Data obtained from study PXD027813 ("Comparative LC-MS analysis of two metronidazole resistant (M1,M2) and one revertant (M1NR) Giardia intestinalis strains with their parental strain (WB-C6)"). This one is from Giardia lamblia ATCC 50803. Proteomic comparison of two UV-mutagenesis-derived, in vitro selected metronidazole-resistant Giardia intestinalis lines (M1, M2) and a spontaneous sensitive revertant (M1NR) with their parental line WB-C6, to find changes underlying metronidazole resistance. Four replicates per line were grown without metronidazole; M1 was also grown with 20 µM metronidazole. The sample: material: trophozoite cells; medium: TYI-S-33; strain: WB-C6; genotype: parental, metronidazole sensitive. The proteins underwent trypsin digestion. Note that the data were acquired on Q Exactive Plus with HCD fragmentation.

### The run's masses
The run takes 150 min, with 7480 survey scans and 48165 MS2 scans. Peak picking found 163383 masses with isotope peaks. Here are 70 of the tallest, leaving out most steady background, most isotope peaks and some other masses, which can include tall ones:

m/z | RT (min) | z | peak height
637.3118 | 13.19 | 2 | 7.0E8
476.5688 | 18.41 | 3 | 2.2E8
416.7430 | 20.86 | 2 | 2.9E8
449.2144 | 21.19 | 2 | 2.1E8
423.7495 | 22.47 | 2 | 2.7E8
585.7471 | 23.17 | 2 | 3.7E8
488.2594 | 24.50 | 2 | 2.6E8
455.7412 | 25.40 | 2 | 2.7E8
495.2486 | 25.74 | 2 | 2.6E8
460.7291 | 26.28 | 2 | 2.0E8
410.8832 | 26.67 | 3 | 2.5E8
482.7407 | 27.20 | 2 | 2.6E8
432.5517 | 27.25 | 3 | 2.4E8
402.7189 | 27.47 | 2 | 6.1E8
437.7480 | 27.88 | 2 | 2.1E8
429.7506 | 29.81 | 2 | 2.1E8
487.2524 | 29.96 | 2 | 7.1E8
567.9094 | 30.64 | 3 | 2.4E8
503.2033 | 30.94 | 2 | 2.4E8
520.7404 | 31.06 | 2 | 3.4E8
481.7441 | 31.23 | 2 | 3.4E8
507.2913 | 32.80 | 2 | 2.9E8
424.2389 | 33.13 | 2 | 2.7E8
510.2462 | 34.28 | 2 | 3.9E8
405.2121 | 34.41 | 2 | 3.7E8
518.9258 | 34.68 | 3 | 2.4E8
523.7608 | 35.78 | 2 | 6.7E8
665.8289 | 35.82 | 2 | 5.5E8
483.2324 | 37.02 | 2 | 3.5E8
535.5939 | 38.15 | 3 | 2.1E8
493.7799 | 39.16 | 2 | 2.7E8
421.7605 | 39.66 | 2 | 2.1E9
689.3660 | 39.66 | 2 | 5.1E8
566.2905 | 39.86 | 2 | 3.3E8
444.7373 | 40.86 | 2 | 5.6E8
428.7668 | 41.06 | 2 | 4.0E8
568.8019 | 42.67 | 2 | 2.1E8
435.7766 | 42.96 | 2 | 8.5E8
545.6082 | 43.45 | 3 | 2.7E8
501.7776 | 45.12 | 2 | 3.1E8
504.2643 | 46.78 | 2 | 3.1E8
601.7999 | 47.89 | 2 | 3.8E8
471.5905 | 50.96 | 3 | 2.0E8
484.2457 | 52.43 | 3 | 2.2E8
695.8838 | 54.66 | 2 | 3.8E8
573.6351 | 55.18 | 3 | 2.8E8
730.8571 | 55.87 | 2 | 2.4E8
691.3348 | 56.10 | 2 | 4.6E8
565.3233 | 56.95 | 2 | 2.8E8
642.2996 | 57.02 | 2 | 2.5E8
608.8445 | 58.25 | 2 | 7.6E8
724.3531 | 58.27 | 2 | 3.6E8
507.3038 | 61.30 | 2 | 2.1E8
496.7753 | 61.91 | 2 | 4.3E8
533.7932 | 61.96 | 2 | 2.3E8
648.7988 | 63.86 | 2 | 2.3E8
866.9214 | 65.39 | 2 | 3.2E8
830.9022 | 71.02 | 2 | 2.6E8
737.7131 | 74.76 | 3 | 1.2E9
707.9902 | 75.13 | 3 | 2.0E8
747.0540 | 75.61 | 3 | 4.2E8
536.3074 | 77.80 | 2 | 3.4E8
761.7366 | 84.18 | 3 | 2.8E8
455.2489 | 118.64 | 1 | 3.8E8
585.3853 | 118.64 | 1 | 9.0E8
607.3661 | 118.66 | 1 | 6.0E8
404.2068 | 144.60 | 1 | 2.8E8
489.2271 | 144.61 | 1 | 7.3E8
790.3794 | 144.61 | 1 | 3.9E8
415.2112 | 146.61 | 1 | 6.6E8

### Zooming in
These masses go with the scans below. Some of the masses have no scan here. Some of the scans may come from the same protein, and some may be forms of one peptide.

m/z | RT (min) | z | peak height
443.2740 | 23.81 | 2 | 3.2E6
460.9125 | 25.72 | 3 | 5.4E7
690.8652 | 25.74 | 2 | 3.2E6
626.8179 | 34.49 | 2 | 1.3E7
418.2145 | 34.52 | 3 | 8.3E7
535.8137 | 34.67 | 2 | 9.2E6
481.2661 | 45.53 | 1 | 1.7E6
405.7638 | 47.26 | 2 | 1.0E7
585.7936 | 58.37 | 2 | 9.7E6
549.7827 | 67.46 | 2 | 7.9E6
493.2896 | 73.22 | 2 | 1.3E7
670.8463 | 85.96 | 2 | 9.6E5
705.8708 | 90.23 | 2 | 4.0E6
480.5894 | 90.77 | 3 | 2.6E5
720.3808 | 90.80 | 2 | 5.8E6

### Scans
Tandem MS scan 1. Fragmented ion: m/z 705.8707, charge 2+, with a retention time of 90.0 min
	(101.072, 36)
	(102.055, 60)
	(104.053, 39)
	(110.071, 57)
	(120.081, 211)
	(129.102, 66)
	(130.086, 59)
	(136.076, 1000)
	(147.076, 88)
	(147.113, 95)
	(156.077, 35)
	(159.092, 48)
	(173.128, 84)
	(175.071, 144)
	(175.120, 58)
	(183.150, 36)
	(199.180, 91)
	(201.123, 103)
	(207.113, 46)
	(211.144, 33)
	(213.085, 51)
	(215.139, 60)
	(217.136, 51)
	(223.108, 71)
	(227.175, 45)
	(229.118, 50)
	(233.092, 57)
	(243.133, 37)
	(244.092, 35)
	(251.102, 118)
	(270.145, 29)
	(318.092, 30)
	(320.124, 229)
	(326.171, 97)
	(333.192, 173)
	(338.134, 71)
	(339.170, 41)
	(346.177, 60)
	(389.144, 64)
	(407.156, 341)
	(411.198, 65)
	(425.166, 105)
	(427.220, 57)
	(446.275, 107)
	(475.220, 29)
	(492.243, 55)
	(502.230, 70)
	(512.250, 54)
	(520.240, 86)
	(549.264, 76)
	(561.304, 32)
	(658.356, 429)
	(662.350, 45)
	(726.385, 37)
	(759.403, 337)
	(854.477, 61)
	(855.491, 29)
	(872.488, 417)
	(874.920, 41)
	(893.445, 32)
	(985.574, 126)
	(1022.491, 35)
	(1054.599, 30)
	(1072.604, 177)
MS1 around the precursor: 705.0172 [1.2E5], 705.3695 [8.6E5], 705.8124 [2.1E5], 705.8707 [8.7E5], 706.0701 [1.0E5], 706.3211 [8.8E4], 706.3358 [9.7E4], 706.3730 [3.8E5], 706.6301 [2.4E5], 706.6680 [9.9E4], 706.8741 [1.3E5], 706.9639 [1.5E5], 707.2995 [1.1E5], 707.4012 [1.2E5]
Rank 1: SSYSILTPDLWK via the M+1 peak, near certain
Protein: Small ribosomal subunit protein uS5 (GL50803_008118, A8BMZ1)
Marked peaks: 129.102 y1-H2O, 130.086 y1-NH3, 136.076 Imm-Y, 147.076 a2, 147.113 y1, 159.092 Imm-W, 173.128 internal-SI-CO, 175.071 b2, 199.180 internal-IL-CO, 201.123 internal-SI, 215.139 internal-LT, 223.108 internal-SY-CO, 227.175 internal-IL, 229.118 internal-DL, 233.092 internal-SY-H2O, 251.102 internal-SY, 320.124 b3-H2O, 326.171 internal-PDL, 333.192 y2, 338.134 b3, 407.156 b4-H2O, 425.166 b4, 427.220 internal-LTPD, 446.275 y3, 512.250 internal-PDLW, 520.240 b5-H2O, 561.304 y4, 658.356 y5, 759.403 y6, 854.477 y7-H2O, 872.488 y7, 985.574 y8, 1054.599 y9-H2O, 1072.604 y9

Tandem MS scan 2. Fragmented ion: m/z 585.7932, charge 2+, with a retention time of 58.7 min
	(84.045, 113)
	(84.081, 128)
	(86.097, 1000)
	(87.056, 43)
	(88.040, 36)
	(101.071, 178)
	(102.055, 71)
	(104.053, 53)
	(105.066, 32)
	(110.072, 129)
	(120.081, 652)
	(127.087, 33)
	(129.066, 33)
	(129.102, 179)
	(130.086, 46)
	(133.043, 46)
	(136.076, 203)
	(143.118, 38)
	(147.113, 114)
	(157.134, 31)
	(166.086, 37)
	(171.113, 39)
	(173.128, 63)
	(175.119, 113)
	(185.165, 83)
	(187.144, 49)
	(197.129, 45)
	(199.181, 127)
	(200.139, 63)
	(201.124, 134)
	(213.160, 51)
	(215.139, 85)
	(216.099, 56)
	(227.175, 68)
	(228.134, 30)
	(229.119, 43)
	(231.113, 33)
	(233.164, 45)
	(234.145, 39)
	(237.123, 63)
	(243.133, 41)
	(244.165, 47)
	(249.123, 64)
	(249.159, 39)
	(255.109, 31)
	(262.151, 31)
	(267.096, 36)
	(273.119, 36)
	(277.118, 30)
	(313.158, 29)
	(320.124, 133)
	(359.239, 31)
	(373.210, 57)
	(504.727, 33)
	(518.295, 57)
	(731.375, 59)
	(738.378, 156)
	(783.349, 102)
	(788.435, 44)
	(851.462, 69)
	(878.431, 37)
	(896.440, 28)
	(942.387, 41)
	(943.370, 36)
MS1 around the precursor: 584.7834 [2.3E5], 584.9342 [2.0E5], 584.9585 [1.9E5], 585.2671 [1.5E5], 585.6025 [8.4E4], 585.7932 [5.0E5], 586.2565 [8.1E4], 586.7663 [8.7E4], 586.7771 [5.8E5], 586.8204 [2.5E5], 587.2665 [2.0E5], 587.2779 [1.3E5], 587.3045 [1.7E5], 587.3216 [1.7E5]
Rank 1: DGFIGYGAGVSK, very likely
Protein: Small ribosomal subunit protein uS5 (GL50803_008118, A8BMZ1)
Marked peaks: 84.081 Imm-K-NH3, 86.097 Imm-L/I, 88.040 a1, 101.071 internal-GA-CO, 120.081 Imm-F, 129.066 internal-GA, 129.102 y1-H2O, 130.086 y1-NH3, 136.076 Imm-Y, 143.118 internal-IG-CO, 147.113 y1, 171.113 internal-IG, 228.134 internal-AGV, 234.145 y2, 320.124 b3, 373.210 y4-NH3, 518.295 y6, 738.378 y8, 851.462 y9

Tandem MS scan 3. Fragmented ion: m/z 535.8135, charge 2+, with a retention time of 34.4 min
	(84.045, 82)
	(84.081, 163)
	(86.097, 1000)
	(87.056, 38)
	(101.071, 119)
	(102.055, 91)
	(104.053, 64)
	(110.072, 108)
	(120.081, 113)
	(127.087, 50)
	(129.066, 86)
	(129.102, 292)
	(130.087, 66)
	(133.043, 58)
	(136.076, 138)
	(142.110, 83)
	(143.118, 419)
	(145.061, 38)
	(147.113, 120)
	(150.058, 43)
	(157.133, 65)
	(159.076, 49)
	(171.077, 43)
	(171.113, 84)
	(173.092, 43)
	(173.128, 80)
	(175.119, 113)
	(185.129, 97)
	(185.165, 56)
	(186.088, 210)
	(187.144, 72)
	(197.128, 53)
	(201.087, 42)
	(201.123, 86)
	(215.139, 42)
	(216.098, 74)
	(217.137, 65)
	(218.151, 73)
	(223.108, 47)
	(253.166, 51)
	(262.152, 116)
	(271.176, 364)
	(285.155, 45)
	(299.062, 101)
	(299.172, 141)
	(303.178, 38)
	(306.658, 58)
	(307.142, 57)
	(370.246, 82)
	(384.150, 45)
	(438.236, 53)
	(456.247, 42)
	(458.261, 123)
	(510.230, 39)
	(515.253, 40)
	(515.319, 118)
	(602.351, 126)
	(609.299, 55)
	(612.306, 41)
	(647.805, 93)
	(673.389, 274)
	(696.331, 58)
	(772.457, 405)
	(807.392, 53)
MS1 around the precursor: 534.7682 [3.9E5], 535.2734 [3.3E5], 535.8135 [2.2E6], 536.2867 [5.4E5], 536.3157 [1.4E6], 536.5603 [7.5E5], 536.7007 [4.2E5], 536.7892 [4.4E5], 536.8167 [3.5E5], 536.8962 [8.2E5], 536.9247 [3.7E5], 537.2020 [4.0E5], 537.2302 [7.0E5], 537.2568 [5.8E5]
Rank 1: GAGIVASPTVAK, near certain
Protein: Small ribosomal subunit protein uS5 (GL50803_008118, A8BMZ1)
Marked peaks: 84.081 Imm-K-NH3, 86.097 Imm-L/I, 101.071 a2, 129.066 b2, 129.102 y1-H2O, 130.087 y1-NH3, 147.113 y1, 186.088 b3, 201.123 y2-NH3, 218.151 y2, 271.176 a4, 299.172 b4, 515.319 y5, 602.351 y6, 673.389 y7, 772.457 y8

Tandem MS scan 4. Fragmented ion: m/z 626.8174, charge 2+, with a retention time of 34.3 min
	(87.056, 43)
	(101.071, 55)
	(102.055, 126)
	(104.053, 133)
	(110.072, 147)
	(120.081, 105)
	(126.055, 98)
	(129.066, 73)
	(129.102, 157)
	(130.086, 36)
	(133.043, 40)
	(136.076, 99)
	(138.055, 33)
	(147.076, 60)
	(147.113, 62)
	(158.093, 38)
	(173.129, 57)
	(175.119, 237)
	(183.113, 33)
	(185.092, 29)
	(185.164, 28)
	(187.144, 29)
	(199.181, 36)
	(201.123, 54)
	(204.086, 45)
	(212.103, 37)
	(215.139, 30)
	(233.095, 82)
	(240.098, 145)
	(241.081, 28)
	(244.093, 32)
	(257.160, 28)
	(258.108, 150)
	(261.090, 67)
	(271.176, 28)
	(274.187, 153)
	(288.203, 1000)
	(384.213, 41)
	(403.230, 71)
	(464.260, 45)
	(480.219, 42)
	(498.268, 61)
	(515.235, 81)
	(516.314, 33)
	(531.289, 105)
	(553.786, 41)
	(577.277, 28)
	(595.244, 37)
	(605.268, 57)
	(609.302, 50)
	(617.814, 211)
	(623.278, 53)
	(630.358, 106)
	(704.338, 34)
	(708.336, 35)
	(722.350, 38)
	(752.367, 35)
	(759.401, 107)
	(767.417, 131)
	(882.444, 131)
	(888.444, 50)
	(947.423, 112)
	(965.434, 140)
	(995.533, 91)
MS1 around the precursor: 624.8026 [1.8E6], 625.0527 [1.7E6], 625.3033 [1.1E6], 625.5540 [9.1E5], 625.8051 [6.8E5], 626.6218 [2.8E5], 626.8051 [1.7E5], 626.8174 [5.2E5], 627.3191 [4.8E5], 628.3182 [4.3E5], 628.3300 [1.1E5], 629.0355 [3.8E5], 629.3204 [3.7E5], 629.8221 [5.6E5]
Rank 1: EQLDHVQDIR, near certain
Protein: Small ribosomal subunit protein uS5 (GL50803_008118, A8BMZ1)
Marked peaks: 101.071 Imm-Q, 102.055 a1, 110.072 Imm-H, 158.093 y1-NH3, 175.119 y1, 240.098 b2-H2O, 241.081 b2-NH3, 244.093 internal-QD, 258.108 b2, 271.176 y2-NH3, 288.203 y2, 384.213 y6²⁺, 403.230 y3, 480.219 internal-DHVQ, 498.268 y8²⁺, 531.289 y4, 553.786 y9-NH3²⁺, 605.268 b5-H2O, 617.814 precursor-H2O²⁺, 623.278 b5, 630.358 y5, 704.338 b6-H2O, 722.350 b6, 767.417 y6, 882.444 y7, 947.423 b8-H2O, 965.434 b8, 995.533 y8

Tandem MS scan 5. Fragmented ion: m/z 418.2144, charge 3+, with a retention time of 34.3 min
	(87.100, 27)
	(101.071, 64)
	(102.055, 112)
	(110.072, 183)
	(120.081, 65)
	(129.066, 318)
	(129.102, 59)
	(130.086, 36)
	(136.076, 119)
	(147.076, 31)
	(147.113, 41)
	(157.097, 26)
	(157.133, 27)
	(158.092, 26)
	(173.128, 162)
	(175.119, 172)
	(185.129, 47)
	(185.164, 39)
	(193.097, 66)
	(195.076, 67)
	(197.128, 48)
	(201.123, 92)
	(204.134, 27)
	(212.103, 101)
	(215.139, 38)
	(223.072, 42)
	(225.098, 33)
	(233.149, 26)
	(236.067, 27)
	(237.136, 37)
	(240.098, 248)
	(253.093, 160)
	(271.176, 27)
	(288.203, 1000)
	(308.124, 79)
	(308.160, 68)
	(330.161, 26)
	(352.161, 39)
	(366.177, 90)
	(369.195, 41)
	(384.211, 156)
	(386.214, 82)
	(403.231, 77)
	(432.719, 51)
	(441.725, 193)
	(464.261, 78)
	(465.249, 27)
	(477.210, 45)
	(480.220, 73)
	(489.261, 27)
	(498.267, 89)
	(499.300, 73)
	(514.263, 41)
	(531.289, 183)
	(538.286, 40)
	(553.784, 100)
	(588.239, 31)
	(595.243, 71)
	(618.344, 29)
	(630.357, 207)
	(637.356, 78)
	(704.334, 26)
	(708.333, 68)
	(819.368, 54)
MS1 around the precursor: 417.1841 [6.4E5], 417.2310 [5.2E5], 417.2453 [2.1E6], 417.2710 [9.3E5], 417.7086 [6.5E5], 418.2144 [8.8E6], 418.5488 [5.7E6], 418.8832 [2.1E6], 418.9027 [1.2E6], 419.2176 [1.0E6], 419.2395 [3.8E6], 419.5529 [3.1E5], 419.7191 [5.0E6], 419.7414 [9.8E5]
The same neutral mass as scan 4, at another charge and at about the same time. The peaks in common include that scan's y1, y2, y3, y4, y5, y6²⁺ and y8²⁺.
Rank 1: EQLDHVQDIR, near certain
Protein: Small ribosomal subunit protein uS5 (GL50803_008118, A8BMZ1)
Marked peaks: 101.071 Imm-Q, 102.055 a1, 110.072 Imm-H, 158.092 y1-NH3, 175.119 y1, 225.098 internal-DH-CO, 237.136 internal-HV, 240.098 b2-H2O, 253.093 internal-DH, 271.176 y2-NH3, 288.203 y2, 352.161 internal-DHV, 366.177 internal-LDH, 384.211 y6²⁺, 403.231 y3, 432.719 y7-H2O²⁺, 441.725 y7²⁺, 465.249 internal-LDHV, 480.220 internal-DHVQ, 489.261 y8-H2O²⁺, 498.267 y8²⁺, 514.263 y4-NH3, 531.289 y4, 553.784 y9-NH3²⁺, 630.357 y5, 704.334 b6-H2O

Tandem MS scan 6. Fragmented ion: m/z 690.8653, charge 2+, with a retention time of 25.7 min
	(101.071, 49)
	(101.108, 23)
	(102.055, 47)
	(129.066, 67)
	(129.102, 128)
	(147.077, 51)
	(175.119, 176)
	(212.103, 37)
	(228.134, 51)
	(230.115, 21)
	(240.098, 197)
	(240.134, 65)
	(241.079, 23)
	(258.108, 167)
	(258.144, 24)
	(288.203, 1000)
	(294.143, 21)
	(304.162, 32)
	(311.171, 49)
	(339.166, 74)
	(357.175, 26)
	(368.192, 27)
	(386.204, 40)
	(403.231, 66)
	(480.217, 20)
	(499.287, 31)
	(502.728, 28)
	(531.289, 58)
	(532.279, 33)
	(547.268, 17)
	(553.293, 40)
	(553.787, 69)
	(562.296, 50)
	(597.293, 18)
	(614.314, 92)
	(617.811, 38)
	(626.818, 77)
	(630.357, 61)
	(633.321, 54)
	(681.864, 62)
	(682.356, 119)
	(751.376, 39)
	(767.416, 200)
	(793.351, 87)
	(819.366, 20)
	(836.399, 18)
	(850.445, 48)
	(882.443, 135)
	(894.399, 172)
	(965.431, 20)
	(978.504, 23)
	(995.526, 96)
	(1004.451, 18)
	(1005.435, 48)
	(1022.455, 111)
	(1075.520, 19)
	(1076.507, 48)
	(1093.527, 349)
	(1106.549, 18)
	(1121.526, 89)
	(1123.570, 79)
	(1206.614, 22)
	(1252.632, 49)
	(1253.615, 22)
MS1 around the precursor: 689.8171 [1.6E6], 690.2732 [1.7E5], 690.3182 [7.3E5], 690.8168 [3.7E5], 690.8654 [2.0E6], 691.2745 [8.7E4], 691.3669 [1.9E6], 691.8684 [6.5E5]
Against scan 5, this peptide measures about 128.09 Da heavier. Recurring here: that scan's y1, y2, y3, y4 and y5.
Rank 1: KEQLDHVQDIR, near certain
Protein: Small ribosomal subunit protein uS5 (GL50803_008118, A8BMZ1)
Marked peaks: 101.071 Imm-Q, 101.108 a1, 102.055 Imm-E, 175.119 y1, 228.134 internal-VQ, 230.115 internal-EQ-CO, 240.098 internal-EQ-H2O, 240.134 b2-H2O, 258.108 internal-EQ, 258.144 b2, 288.203 y2, 357.175 internal-QLD, 368.192 b3-H2O, 386.204 b3, 403.231 y3, 480.217 internal-DHVQ, 499.287 b4, 531.289 y4, 547.268 b9²⁺, 553.293 y9-H2O²⁺, 553.787 y9-NH3²⁺, 562.296 y9²⁺, 597.293 b5-NH3, 614.314 b5, 617.811 y10-H2O²⁺, 626.818 y10²⁺, 630.357 y5, 681.864 precursor-H2O²⁺, 682.356 precursor-NH3²⁺, 751.376 b6, 767.416 y6, 850.445 b7, 882.443 y7, 978.504 b8, 995.526 y8, 1075.520 b9-H2O, 1076.507 b9-NH3, 1093.527 b9, 1106.549 y9-NH3, 1206.614 b10, 1252.632 y10

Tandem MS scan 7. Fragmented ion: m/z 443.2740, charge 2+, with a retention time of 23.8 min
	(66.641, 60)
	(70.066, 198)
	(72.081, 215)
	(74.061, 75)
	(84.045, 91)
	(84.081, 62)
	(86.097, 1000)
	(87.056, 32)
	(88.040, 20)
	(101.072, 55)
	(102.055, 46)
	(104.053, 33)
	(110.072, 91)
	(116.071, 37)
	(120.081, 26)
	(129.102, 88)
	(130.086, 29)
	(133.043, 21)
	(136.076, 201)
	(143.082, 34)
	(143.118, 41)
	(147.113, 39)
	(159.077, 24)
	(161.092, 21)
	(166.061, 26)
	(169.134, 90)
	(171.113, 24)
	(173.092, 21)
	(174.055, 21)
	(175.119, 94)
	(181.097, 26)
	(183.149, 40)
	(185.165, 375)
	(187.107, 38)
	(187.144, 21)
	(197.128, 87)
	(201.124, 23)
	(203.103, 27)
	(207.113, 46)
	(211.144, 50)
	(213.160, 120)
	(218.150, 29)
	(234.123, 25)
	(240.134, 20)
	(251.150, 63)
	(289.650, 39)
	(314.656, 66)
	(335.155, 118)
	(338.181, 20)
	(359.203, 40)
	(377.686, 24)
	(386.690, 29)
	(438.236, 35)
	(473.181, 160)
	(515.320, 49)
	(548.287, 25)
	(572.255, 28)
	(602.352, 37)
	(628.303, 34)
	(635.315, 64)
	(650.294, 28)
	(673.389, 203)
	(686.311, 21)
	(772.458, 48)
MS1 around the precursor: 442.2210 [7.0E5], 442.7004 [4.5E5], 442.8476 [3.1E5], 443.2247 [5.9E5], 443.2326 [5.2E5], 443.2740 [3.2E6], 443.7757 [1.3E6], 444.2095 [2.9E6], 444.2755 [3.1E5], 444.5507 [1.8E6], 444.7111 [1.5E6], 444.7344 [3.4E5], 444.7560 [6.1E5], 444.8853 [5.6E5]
Compared with scan 3, this peptide measures about 185.08 Da lighter. Shared peaks include scan 3's y1, y2, y5, y6, y7 and y8.
Rank 1: IVASPTVAK, very likely
Protein: Small ribosomal subunit protein uS5 (GL50803_008118, A8BMZ1)
Marked peaks: 70.066 Imm-P, 72.081 Imm-V, 74.061 Imm-T, 84.081 Imm-K-NH3, 86.097 Imm-L/I, 129.102 y1-H2O, 130.086 y1-NH3, 143.118 internal-VA-CO, 147.113 y1, 159.077 internal-AS, 171.113 internal-VA, 185.165 a2, 201.124 y2-NH3, 213.160 b2, 218.150 y2, 515.320 y5, 602.352 y6, 673.389 y7, 772.458 y8

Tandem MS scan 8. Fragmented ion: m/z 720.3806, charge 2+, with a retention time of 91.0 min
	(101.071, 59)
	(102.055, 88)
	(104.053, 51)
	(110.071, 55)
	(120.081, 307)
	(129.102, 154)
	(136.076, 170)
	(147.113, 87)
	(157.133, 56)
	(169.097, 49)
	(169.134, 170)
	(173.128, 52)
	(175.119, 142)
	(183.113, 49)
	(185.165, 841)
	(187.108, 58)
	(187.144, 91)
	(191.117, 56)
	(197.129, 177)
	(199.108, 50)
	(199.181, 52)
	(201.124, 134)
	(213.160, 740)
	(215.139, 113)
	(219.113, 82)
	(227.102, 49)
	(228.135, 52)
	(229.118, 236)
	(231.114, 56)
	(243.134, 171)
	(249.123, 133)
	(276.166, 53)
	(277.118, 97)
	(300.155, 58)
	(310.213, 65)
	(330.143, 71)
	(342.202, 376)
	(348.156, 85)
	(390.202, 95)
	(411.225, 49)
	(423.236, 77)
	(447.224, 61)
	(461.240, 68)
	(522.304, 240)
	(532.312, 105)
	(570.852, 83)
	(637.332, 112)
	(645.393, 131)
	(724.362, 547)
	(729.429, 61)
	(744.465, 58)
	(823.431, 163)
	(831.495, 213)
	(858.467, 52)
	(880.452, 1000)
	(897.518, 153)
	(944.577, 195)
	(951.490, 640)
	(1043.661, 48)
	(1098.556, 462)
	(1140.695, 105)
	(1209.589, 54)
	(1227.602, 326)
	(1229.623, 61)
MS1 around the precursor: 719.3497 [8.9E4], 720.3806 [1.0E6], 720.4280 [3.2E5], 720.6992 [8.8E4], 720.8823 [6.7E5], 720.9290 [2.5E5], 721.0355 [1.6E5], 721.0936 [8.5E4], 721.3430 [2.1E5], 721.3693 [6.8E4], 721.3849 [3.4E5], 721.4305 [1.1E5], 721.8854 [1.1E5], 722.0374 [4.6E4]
Rank 1: VLEFAGVSDVFTR, near certain
Protein: Small ribosomal subunit protein uS5 (GL50803_008118, A8BMZ1)
Marked peaks: 102.055 Imm-E, 120.081 Imm-F, 169.097 internal-VS-H2O, 175.119 y1, 185.165 a2, 187.108 internal-VS, 191.117 internal-FA-CO, 213.160 b2, 215.139 internal-LE-CO, 219.113 internal-FA, 228.135 internal-AGV, 231.114 internal-FT-H2O, 243.134 internal-LE, 249.123 internal-FT, 276.166 y2, 277.118 internal-EF, 330.143 internal-EFA-H2O, 342.202 b3, 348.156 internal-EFA, 390.202 internal-LEF, 423.236 y3, 461.240 internal-LEFA, 522.304 y4, 637.332 y5, 724.362 y6, 823.431 y7, 880.452 y8, 951.490 y9, 1098.556 y10, 1209.589 y11-H2O, 1227.602 y11

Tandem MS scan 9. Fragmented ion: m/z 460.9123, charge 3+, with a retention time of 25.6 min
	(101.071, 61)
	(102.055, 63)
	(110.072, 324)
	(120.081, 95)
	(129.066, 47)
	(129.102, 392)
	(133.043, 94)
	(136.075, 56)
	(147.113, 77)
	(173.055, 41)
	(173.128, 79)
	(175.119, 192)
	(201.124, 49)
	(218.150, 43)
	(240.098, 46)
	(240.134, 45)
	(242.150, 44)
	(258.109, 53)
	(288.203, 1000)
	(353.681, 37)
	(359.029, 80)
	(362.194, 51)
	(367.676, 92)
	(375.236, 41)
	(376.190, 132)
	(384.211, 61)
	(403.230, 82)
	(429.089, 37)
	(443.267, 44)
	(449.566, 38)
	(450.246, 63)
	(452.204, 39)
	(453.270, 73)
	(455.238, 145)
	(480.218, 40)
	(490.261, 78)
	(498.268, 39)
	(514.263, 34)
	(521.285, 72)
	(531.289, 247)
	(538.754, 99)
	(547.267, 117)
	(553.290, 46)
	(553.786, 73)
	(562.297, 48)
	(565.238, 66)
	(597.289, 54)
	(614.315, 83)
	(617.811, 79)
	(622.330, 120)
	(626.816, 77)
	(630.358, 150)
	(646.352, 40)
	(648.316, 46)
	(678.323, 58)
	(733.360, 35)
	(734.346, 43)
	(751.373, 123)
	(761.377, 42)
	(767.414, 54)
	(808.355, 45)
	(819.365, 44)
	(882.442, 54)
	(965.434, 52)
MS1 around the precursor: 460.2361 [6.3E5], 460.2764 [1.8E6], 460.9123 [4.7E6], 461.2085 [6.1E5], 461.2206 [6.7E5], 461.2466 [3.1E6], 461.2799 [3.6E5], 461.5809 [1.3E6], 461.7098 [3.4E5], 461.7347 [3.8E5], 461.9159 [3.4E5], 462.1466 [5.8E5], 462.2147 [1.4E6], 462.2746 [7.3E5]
The same neutral mass as scan 6, in a different charge state and at about the same time. Recurring here: scan 6's y2, y3, y4, y5, y6, y7, y9²⁺ and y10²⁺.
Rank 1: KEQLDHVQDIR, near certain
Protein: Small ribosomal subunit protein uS5 (GL50803_008118, A8BMZ1)
Marked peaks: 101.071 Imm-Q, 102.055 Imm-E, 110.072 Imm-H, 175.119 y1, 240.098 internal-EQ-H2O, 240.134 b2-H2O, 242.150 internal-QL, 258.109 internal-EQ, 288.203 y2, 367.676 b6-NH3²⁺, 376.190 b6²⁺, 384.211 y6²⁺, 403.230 y3, 455.238 precursor-NH3³⁺, 480.218 internal-DHVQ, 498.268 y8²⁺, 514.263 y4-NH3, 531.289 y4, 538.754 b9-NH3²⁺, 547.267 b9²⁺, 553.290 y9-H2O²⁺, 553.786 y9-NH3²⁺, 562.297 y9²⁺, 597.289 b5-NH3, 614.315 b5, 617.811 y10-H2O²⁺, 626.816 y10²⁺, 630.358 y5, 733.360 b6-H2O, 734.346 b6-NH3, 751.373 b6, 767.414 y6, 882.442 y7

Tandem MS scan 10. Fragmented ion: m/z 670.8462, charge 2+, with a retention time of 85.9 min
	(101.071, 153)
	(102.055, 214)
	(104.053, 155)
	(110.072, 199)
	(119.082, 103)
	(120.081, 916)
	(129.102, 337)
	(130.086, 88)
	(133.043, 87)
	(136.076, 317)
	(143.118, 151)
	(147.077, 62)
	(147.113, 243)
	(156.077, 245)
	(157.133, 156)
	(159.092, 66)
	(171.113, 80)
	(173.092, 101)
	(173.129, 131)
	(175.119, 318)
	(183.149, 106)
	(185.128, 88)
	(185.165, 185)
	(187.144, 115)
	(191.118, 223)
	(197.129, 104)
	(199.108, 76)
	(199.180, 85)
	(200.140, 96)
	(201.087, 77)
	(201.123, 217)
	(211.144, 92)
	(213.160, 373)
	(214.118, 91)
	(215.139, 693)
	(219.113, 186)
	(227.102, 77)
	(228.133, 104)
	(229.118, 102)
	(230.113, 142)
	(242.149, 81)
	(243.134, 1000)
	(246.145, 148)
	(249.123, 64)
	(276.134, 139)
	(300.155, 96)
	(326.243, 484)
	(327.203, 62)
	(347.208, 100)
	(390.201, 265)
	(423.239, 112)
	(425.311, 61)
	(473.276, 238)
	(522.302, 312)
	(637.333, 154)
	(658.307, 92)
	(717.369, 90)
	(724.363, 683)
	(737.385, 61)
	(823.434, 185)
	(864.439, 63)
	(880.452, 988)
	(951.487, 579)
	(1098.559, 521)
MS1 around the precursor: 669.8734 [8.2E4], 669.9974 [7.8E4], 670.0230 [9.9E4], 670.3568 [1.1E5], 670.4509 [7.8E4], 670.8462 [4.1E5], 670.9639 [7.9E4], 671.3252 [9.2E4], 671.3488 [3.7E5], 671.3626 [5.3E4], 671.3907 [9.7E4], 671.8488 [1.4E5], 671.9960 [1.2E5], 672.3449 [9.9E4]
Relative to scan 8, the neutral mass is about 99.07 Da lighter. Shared peaks include that scan's y3, y4, y5, y6, y7, y8, y9 and y10. Moved by the same mass: that scan's b3 to 243.134 (b2 here).
Rank 1: LEFAGVSDVFTR, near certain
Protein: Small ribosomal subunit protein uS5 (GL50803_008118, A8BMZ1)
Marked peaks: 102.055 Imm-E, 120.081 Imm-F, 175.119 y1, 191.118 internal-FA-CO, 215.139 a2, 219.113 internal-FA, 228.133 internal-AGV, 243.134 b2, 249.123 internal-FT, 276.134 internal-FAG, 390.201 b3, 423.239 y3, 522.302 y4, 637.333 y5, 724.363 y6, 823.434 y7, 880.452 y8, 951.487 y9, 1098.559 y10

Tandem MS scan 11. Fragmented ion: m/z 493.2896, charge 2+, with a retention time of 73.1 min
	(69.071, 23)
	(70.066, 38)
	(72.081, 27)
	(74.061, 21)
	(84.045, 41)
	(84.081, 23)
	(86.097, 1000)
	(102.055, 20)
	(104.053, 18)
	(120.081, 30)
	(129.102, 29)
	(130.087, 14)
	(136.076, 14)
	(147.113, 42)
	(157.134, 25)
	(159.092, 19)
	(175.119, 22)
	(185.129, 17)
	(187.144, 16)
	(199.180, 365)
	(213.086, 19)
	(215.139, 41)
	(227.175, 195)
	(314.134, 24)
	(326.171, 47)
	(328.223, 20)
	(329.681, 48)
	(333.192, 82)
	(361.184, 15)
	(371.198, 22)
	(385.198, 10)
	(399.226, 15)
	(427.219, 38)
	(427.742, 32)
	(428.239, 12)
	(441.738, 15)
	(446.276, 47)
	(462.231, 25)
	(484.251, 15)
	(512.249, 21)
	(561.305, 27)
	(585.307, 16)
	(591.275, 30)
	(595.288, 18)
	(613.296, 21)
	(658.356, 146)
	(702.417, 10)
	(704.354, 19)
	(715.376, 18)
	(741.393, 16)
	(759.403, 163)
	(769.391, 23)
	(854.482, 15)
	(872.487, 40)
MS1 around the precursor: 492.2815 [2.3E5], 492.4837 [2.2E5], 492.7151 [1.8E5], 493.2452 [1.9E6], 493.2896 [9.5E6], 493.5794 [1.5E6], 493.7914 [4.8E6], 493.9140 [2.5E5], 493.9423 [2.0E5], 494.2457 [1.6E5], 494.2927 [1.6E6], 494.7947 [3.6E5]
Rank 1: ILTPDLWK, near certain
Protein: Small ribosomal subunit protein uS5 (GL50803_008118, A8BMZ1)
Marked peaks: 70.066 Imm-P, 74.061 Imm-T, 84.081 Imm-K-NH3, 86.097 Imm-L/I, 129.102 y1-H2O, 130.087 y1-NH3, 147.113 y1, 159.092 Imm-W, 187.144 internal-LT-CO, 199.180 a2, 213.086 internal-PD, 215.139 internal-LT, 227.175 b2, 314.134 internal-TPD, 326.171 internal-PDL, 328.223 b3, 329.681 y5²⁺, 333.192 y2, 371.198 y6-H2O²⁺, 427.219 internal-LTPD, 427.742 y7-H2O²⁺, 428.239 y7-NH3²⁺, 446.276 y3, 512.249 internal-PDLW, 561.305 y4, 658.356 y5, 741.393 y6-H2O, 759.403 y6, 854.482 y7-H2O, 872.487 y7

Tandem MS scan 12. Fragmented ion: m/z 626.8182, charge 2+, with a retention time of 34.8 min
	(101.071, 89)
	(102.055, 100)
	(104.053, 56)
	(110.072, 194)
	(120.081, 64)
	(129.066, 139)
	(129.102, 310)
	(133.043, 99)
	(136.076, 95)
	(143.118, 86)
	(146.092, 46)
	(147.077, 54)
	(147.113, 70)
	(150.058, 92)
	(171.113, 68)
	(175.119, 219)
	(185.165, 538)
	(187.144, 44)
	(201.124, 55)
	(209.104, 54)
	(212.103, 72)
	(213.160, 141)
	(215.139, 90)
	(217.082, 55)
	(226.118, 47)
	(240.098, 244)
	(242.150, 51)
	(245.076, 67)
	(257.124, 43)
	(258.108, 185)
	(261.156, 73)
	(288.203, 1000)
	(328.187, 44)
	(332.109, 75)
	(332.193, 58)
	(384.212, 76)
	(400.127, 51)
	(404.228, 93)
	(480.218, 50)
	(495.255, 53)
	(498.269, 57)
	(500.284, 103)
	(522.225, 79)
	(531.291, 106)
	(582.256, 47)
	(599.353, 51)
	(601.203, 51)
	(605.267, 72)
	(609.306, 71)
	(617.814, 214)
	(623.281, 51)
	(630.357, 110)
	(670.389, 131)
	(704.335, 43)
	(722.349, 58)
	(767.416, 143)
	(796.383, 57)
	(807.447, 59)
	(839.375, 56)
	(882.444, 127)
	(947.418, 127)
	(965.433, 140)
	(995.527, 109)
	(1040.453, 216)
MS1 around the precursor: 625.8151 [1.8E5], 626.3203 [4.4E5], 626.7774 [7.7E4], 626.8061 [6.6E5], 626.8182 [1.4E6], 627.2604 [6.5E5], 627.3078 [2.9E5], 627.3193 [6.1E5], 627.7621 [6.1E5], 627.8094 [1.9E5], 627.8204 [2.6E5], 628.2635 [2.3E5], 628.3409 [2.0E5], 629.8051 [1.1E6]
The same neutral mass as scan 5, at another charge and at about the same time. Shared peaks include scan 5's y1, y2, y4, y5, y6²⁺ and y8²⁺.
Rank 1: EQLDHVQDIR, near certain
Protein: Small ribosomal subunit protein uS5 (GL50803_008118, A8BMZ1)
Marked peaks: 101.071 Imm-Q, 102.055 a1, 110.072 Imm-H, 175.119 y1, 240.098 b2-H2O, 242.150 internal-QL, 258.108 b2, 288.203 y2, 384.212 y6²⁺, 480.218 internal-DHVQ, 498.269 y8²⁺, 531.291 y4, 605.267 b5-H2O, 617.814 precursor-H2O²⁺, 623.281 b5, 630.357 y5, 704.335 b6-H2O, 722.349 b6, 767.416 y6, 882.444 y7, 947.418 b8-H2O, 965.433 b8, 995.527 y8

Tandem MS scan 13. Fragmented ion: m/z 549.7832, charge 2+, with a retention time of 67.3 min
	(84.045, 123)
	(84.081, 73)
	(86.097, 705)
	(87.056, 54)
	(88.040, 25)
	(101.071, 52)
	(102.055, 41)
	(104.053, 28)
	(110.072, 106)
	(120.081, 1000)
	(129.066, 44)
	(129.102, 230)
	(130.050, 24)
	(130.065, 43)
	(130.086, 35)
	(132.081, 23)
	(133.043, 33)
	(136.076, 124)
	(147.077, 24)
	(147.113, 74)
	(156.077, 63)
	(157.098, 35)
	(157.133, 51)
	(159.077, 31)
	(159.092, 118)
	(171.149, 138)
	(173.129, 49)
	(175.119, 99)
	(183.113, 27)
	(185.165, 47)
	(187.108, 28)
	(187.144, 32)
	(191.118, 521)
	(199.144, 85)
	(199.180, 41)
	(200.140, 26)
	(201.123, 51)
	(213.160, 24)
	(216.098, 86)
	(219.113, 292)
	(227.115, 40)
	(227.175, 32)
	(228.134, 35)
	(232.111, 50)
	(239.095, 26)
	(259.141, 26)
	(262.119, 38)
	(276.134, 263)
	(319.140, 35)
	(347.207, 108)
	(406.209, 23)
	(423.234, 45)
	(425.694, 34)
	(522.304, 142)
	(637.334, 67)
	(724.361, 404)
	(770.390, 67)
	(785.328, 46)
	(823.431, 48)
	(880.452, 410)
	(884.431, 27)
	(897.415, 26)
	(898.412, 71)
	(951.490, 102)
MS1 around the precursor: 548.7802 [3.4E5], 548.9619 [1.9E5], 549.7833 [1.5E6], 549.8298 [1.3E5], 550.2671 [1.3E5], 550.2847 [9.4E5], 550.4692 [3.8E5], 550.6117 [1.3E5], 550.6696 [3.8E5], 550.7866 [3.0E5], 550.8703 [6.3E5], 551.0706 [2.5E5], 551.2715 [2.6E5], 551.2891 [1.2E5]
Relative to scan 10, the neutral mass is about 242.13 Da lighter. Shared peaks include scan 10's y1, y3, y4, y5, y6, y7, y8 and y9.
Rank 1: FAGVSDVFTR, near certain
Protein: Small ribosomal subunit protein uS5 (GL50803_008118, A8BMZ1)
Marked peaks: 88.040 Imm-D, 101.071 internal-AG-CO, 120.081 Imm-F, 129.066 internal-AG, 129.102 internal-GV-CO, 157.098 internal-GV, 175.119 y1, 187.108 internal-VS, 191.118 a2, 219.113 b2, 228.134 internal-AGV, 259.141 y2-NH3, 276.134 b3, 406.209 y3-NH3, 423.234 y3, 522.304 y4, 637.334 y5, 724.361 y6, 823.431 y7, 880.452 y8, 951.490 y9

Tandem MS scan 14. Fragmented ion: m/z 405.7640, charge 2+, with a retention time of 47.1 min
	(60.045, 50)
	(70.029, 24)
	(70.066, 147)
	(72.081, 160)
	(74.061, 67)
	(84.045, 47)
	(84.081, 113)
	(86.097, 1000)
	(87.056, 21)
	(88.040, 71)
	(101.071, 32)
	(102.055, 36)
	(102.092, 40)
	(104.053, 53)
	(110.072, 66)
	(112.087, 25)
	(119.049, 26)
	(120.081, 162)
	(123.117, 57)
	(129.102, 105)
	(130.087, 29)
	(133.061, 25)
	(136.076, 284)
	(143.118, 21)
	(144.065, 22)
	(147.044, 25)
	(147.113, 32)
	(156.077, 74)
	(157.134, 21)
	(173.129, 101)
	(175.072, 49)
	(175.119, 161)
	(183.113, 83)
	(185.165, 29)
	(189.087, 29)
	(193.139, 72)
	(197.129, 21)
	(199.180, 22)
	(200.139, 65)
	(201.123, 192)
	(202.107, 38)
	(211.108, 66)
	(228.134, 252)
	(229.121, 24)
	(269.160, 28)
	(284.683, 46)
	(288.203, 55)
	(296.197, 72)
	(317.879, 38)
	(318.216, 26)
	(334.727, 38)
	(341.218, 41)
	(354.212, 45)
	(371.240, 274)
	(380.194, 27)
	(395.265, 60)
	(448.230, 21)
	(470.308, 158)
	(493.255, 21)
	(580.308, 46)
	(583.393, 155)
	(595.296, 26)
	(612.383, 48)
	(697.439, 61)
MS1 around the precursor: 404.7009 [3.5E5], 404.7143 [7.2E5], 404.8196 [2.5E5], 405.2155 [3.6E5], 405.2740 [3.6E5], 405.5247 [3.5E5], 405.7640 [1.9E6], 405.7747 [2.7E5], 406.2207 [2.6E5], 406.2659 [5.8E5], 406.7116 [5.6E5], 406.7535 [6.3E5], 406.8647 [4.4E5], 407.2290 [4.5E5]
Rank 1: LNIVPVR, likely or LNLVPVR, long shot
I/L variants: identical fragment masses.
Protein: Small ribosomal subunit protein uS5 (GL50803_008118, A8BMZ1)
Marked peaks (first sequence): 70.066 Imm-P, 72.081 Imm-V, 86.097 Imm-L/I, 87.056 Imm-N, 112.087 Imm-R-NH3, 175.119 y1, 197.129 internal-VP, 200.139 a2, 211.108 b2-NH3, 228.134 b2, 296.197 internal-VPV, 341.218 b3, 354.212 y3-NH3, 371.240 y3, 470.308 y4, 583.393 y5, 697.439 y6

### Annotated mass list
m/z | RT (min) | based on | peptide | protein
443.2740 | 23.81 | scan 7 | IVASPTVAK | Small ribosomal subunit protein uS5 (A8BMZ1)
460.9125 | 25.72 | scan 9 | KEQLDHVQDIR | Small ribosomal subunit protein uS5 (A8BMZ1)
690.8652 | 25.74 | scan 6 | KEQLDHVQDIR | Small ribosomal subunit protein uS5 (A8BMZ1)
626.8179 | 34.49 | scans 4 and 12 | EQLDHVQDIR | Small ribosomal subunit protein uS5 (A8BMZ1)
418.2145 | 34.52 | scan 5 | EQLDHVQDIR | Small ribosomal subunit protein uS5 (A8BMZ1)
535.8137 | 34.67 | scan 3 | GAGIVASPTVAK | Small ribosomal subunit protein uS5 (A8BMZ1)
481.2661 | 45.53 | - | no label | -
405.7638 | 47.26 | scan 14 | LNIVPVR (I or L uncertain) | Small ribosomal subunit protein uS5 (A8BMZ1)
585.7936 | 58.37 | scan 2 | DGFIGYGAGVSK | Small ribosomal subunit protein uS5 (A8BMZ1)
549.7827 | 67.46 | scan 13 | FAGVSDVFTR | Small ribosomal subunit protein uS5 (A8BMZ1)
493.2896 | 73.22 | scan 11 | ILTPDLWK | Small ribosomal subunit protein uS5 (A8BMZ1)
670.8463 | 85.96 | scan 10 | LEFAGVSDVFTR | Small ribosomal subunit protein uS5 (A8BMZ1)
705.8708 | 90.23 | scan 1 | SSYSILTPDLWK via the M+1 peak | Small ribosomal subunit protein uS5 (A8BMZ1)
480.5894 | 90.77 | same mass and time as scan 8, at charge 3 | VLEFAGVSDVFTR | Small ribosomal subunit protein uS5 (A8BMZ1)
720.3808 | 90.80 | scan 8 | VLEFAGVSDVFTR | Small ribosomal subunit protein uS5 (A8BMZ1)

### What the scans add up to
- Scans 1, 2, 3, 4, 5, 6, 7, 8, 9, 10, 11, 12, 13 and 14: 11 peptides of Small ribosomal subunit protein uS5 (GL50803_008118, A8BMZ1). These scans cover residues 102-113, 128-134, 169-193 and 214-236 of its 242 residues.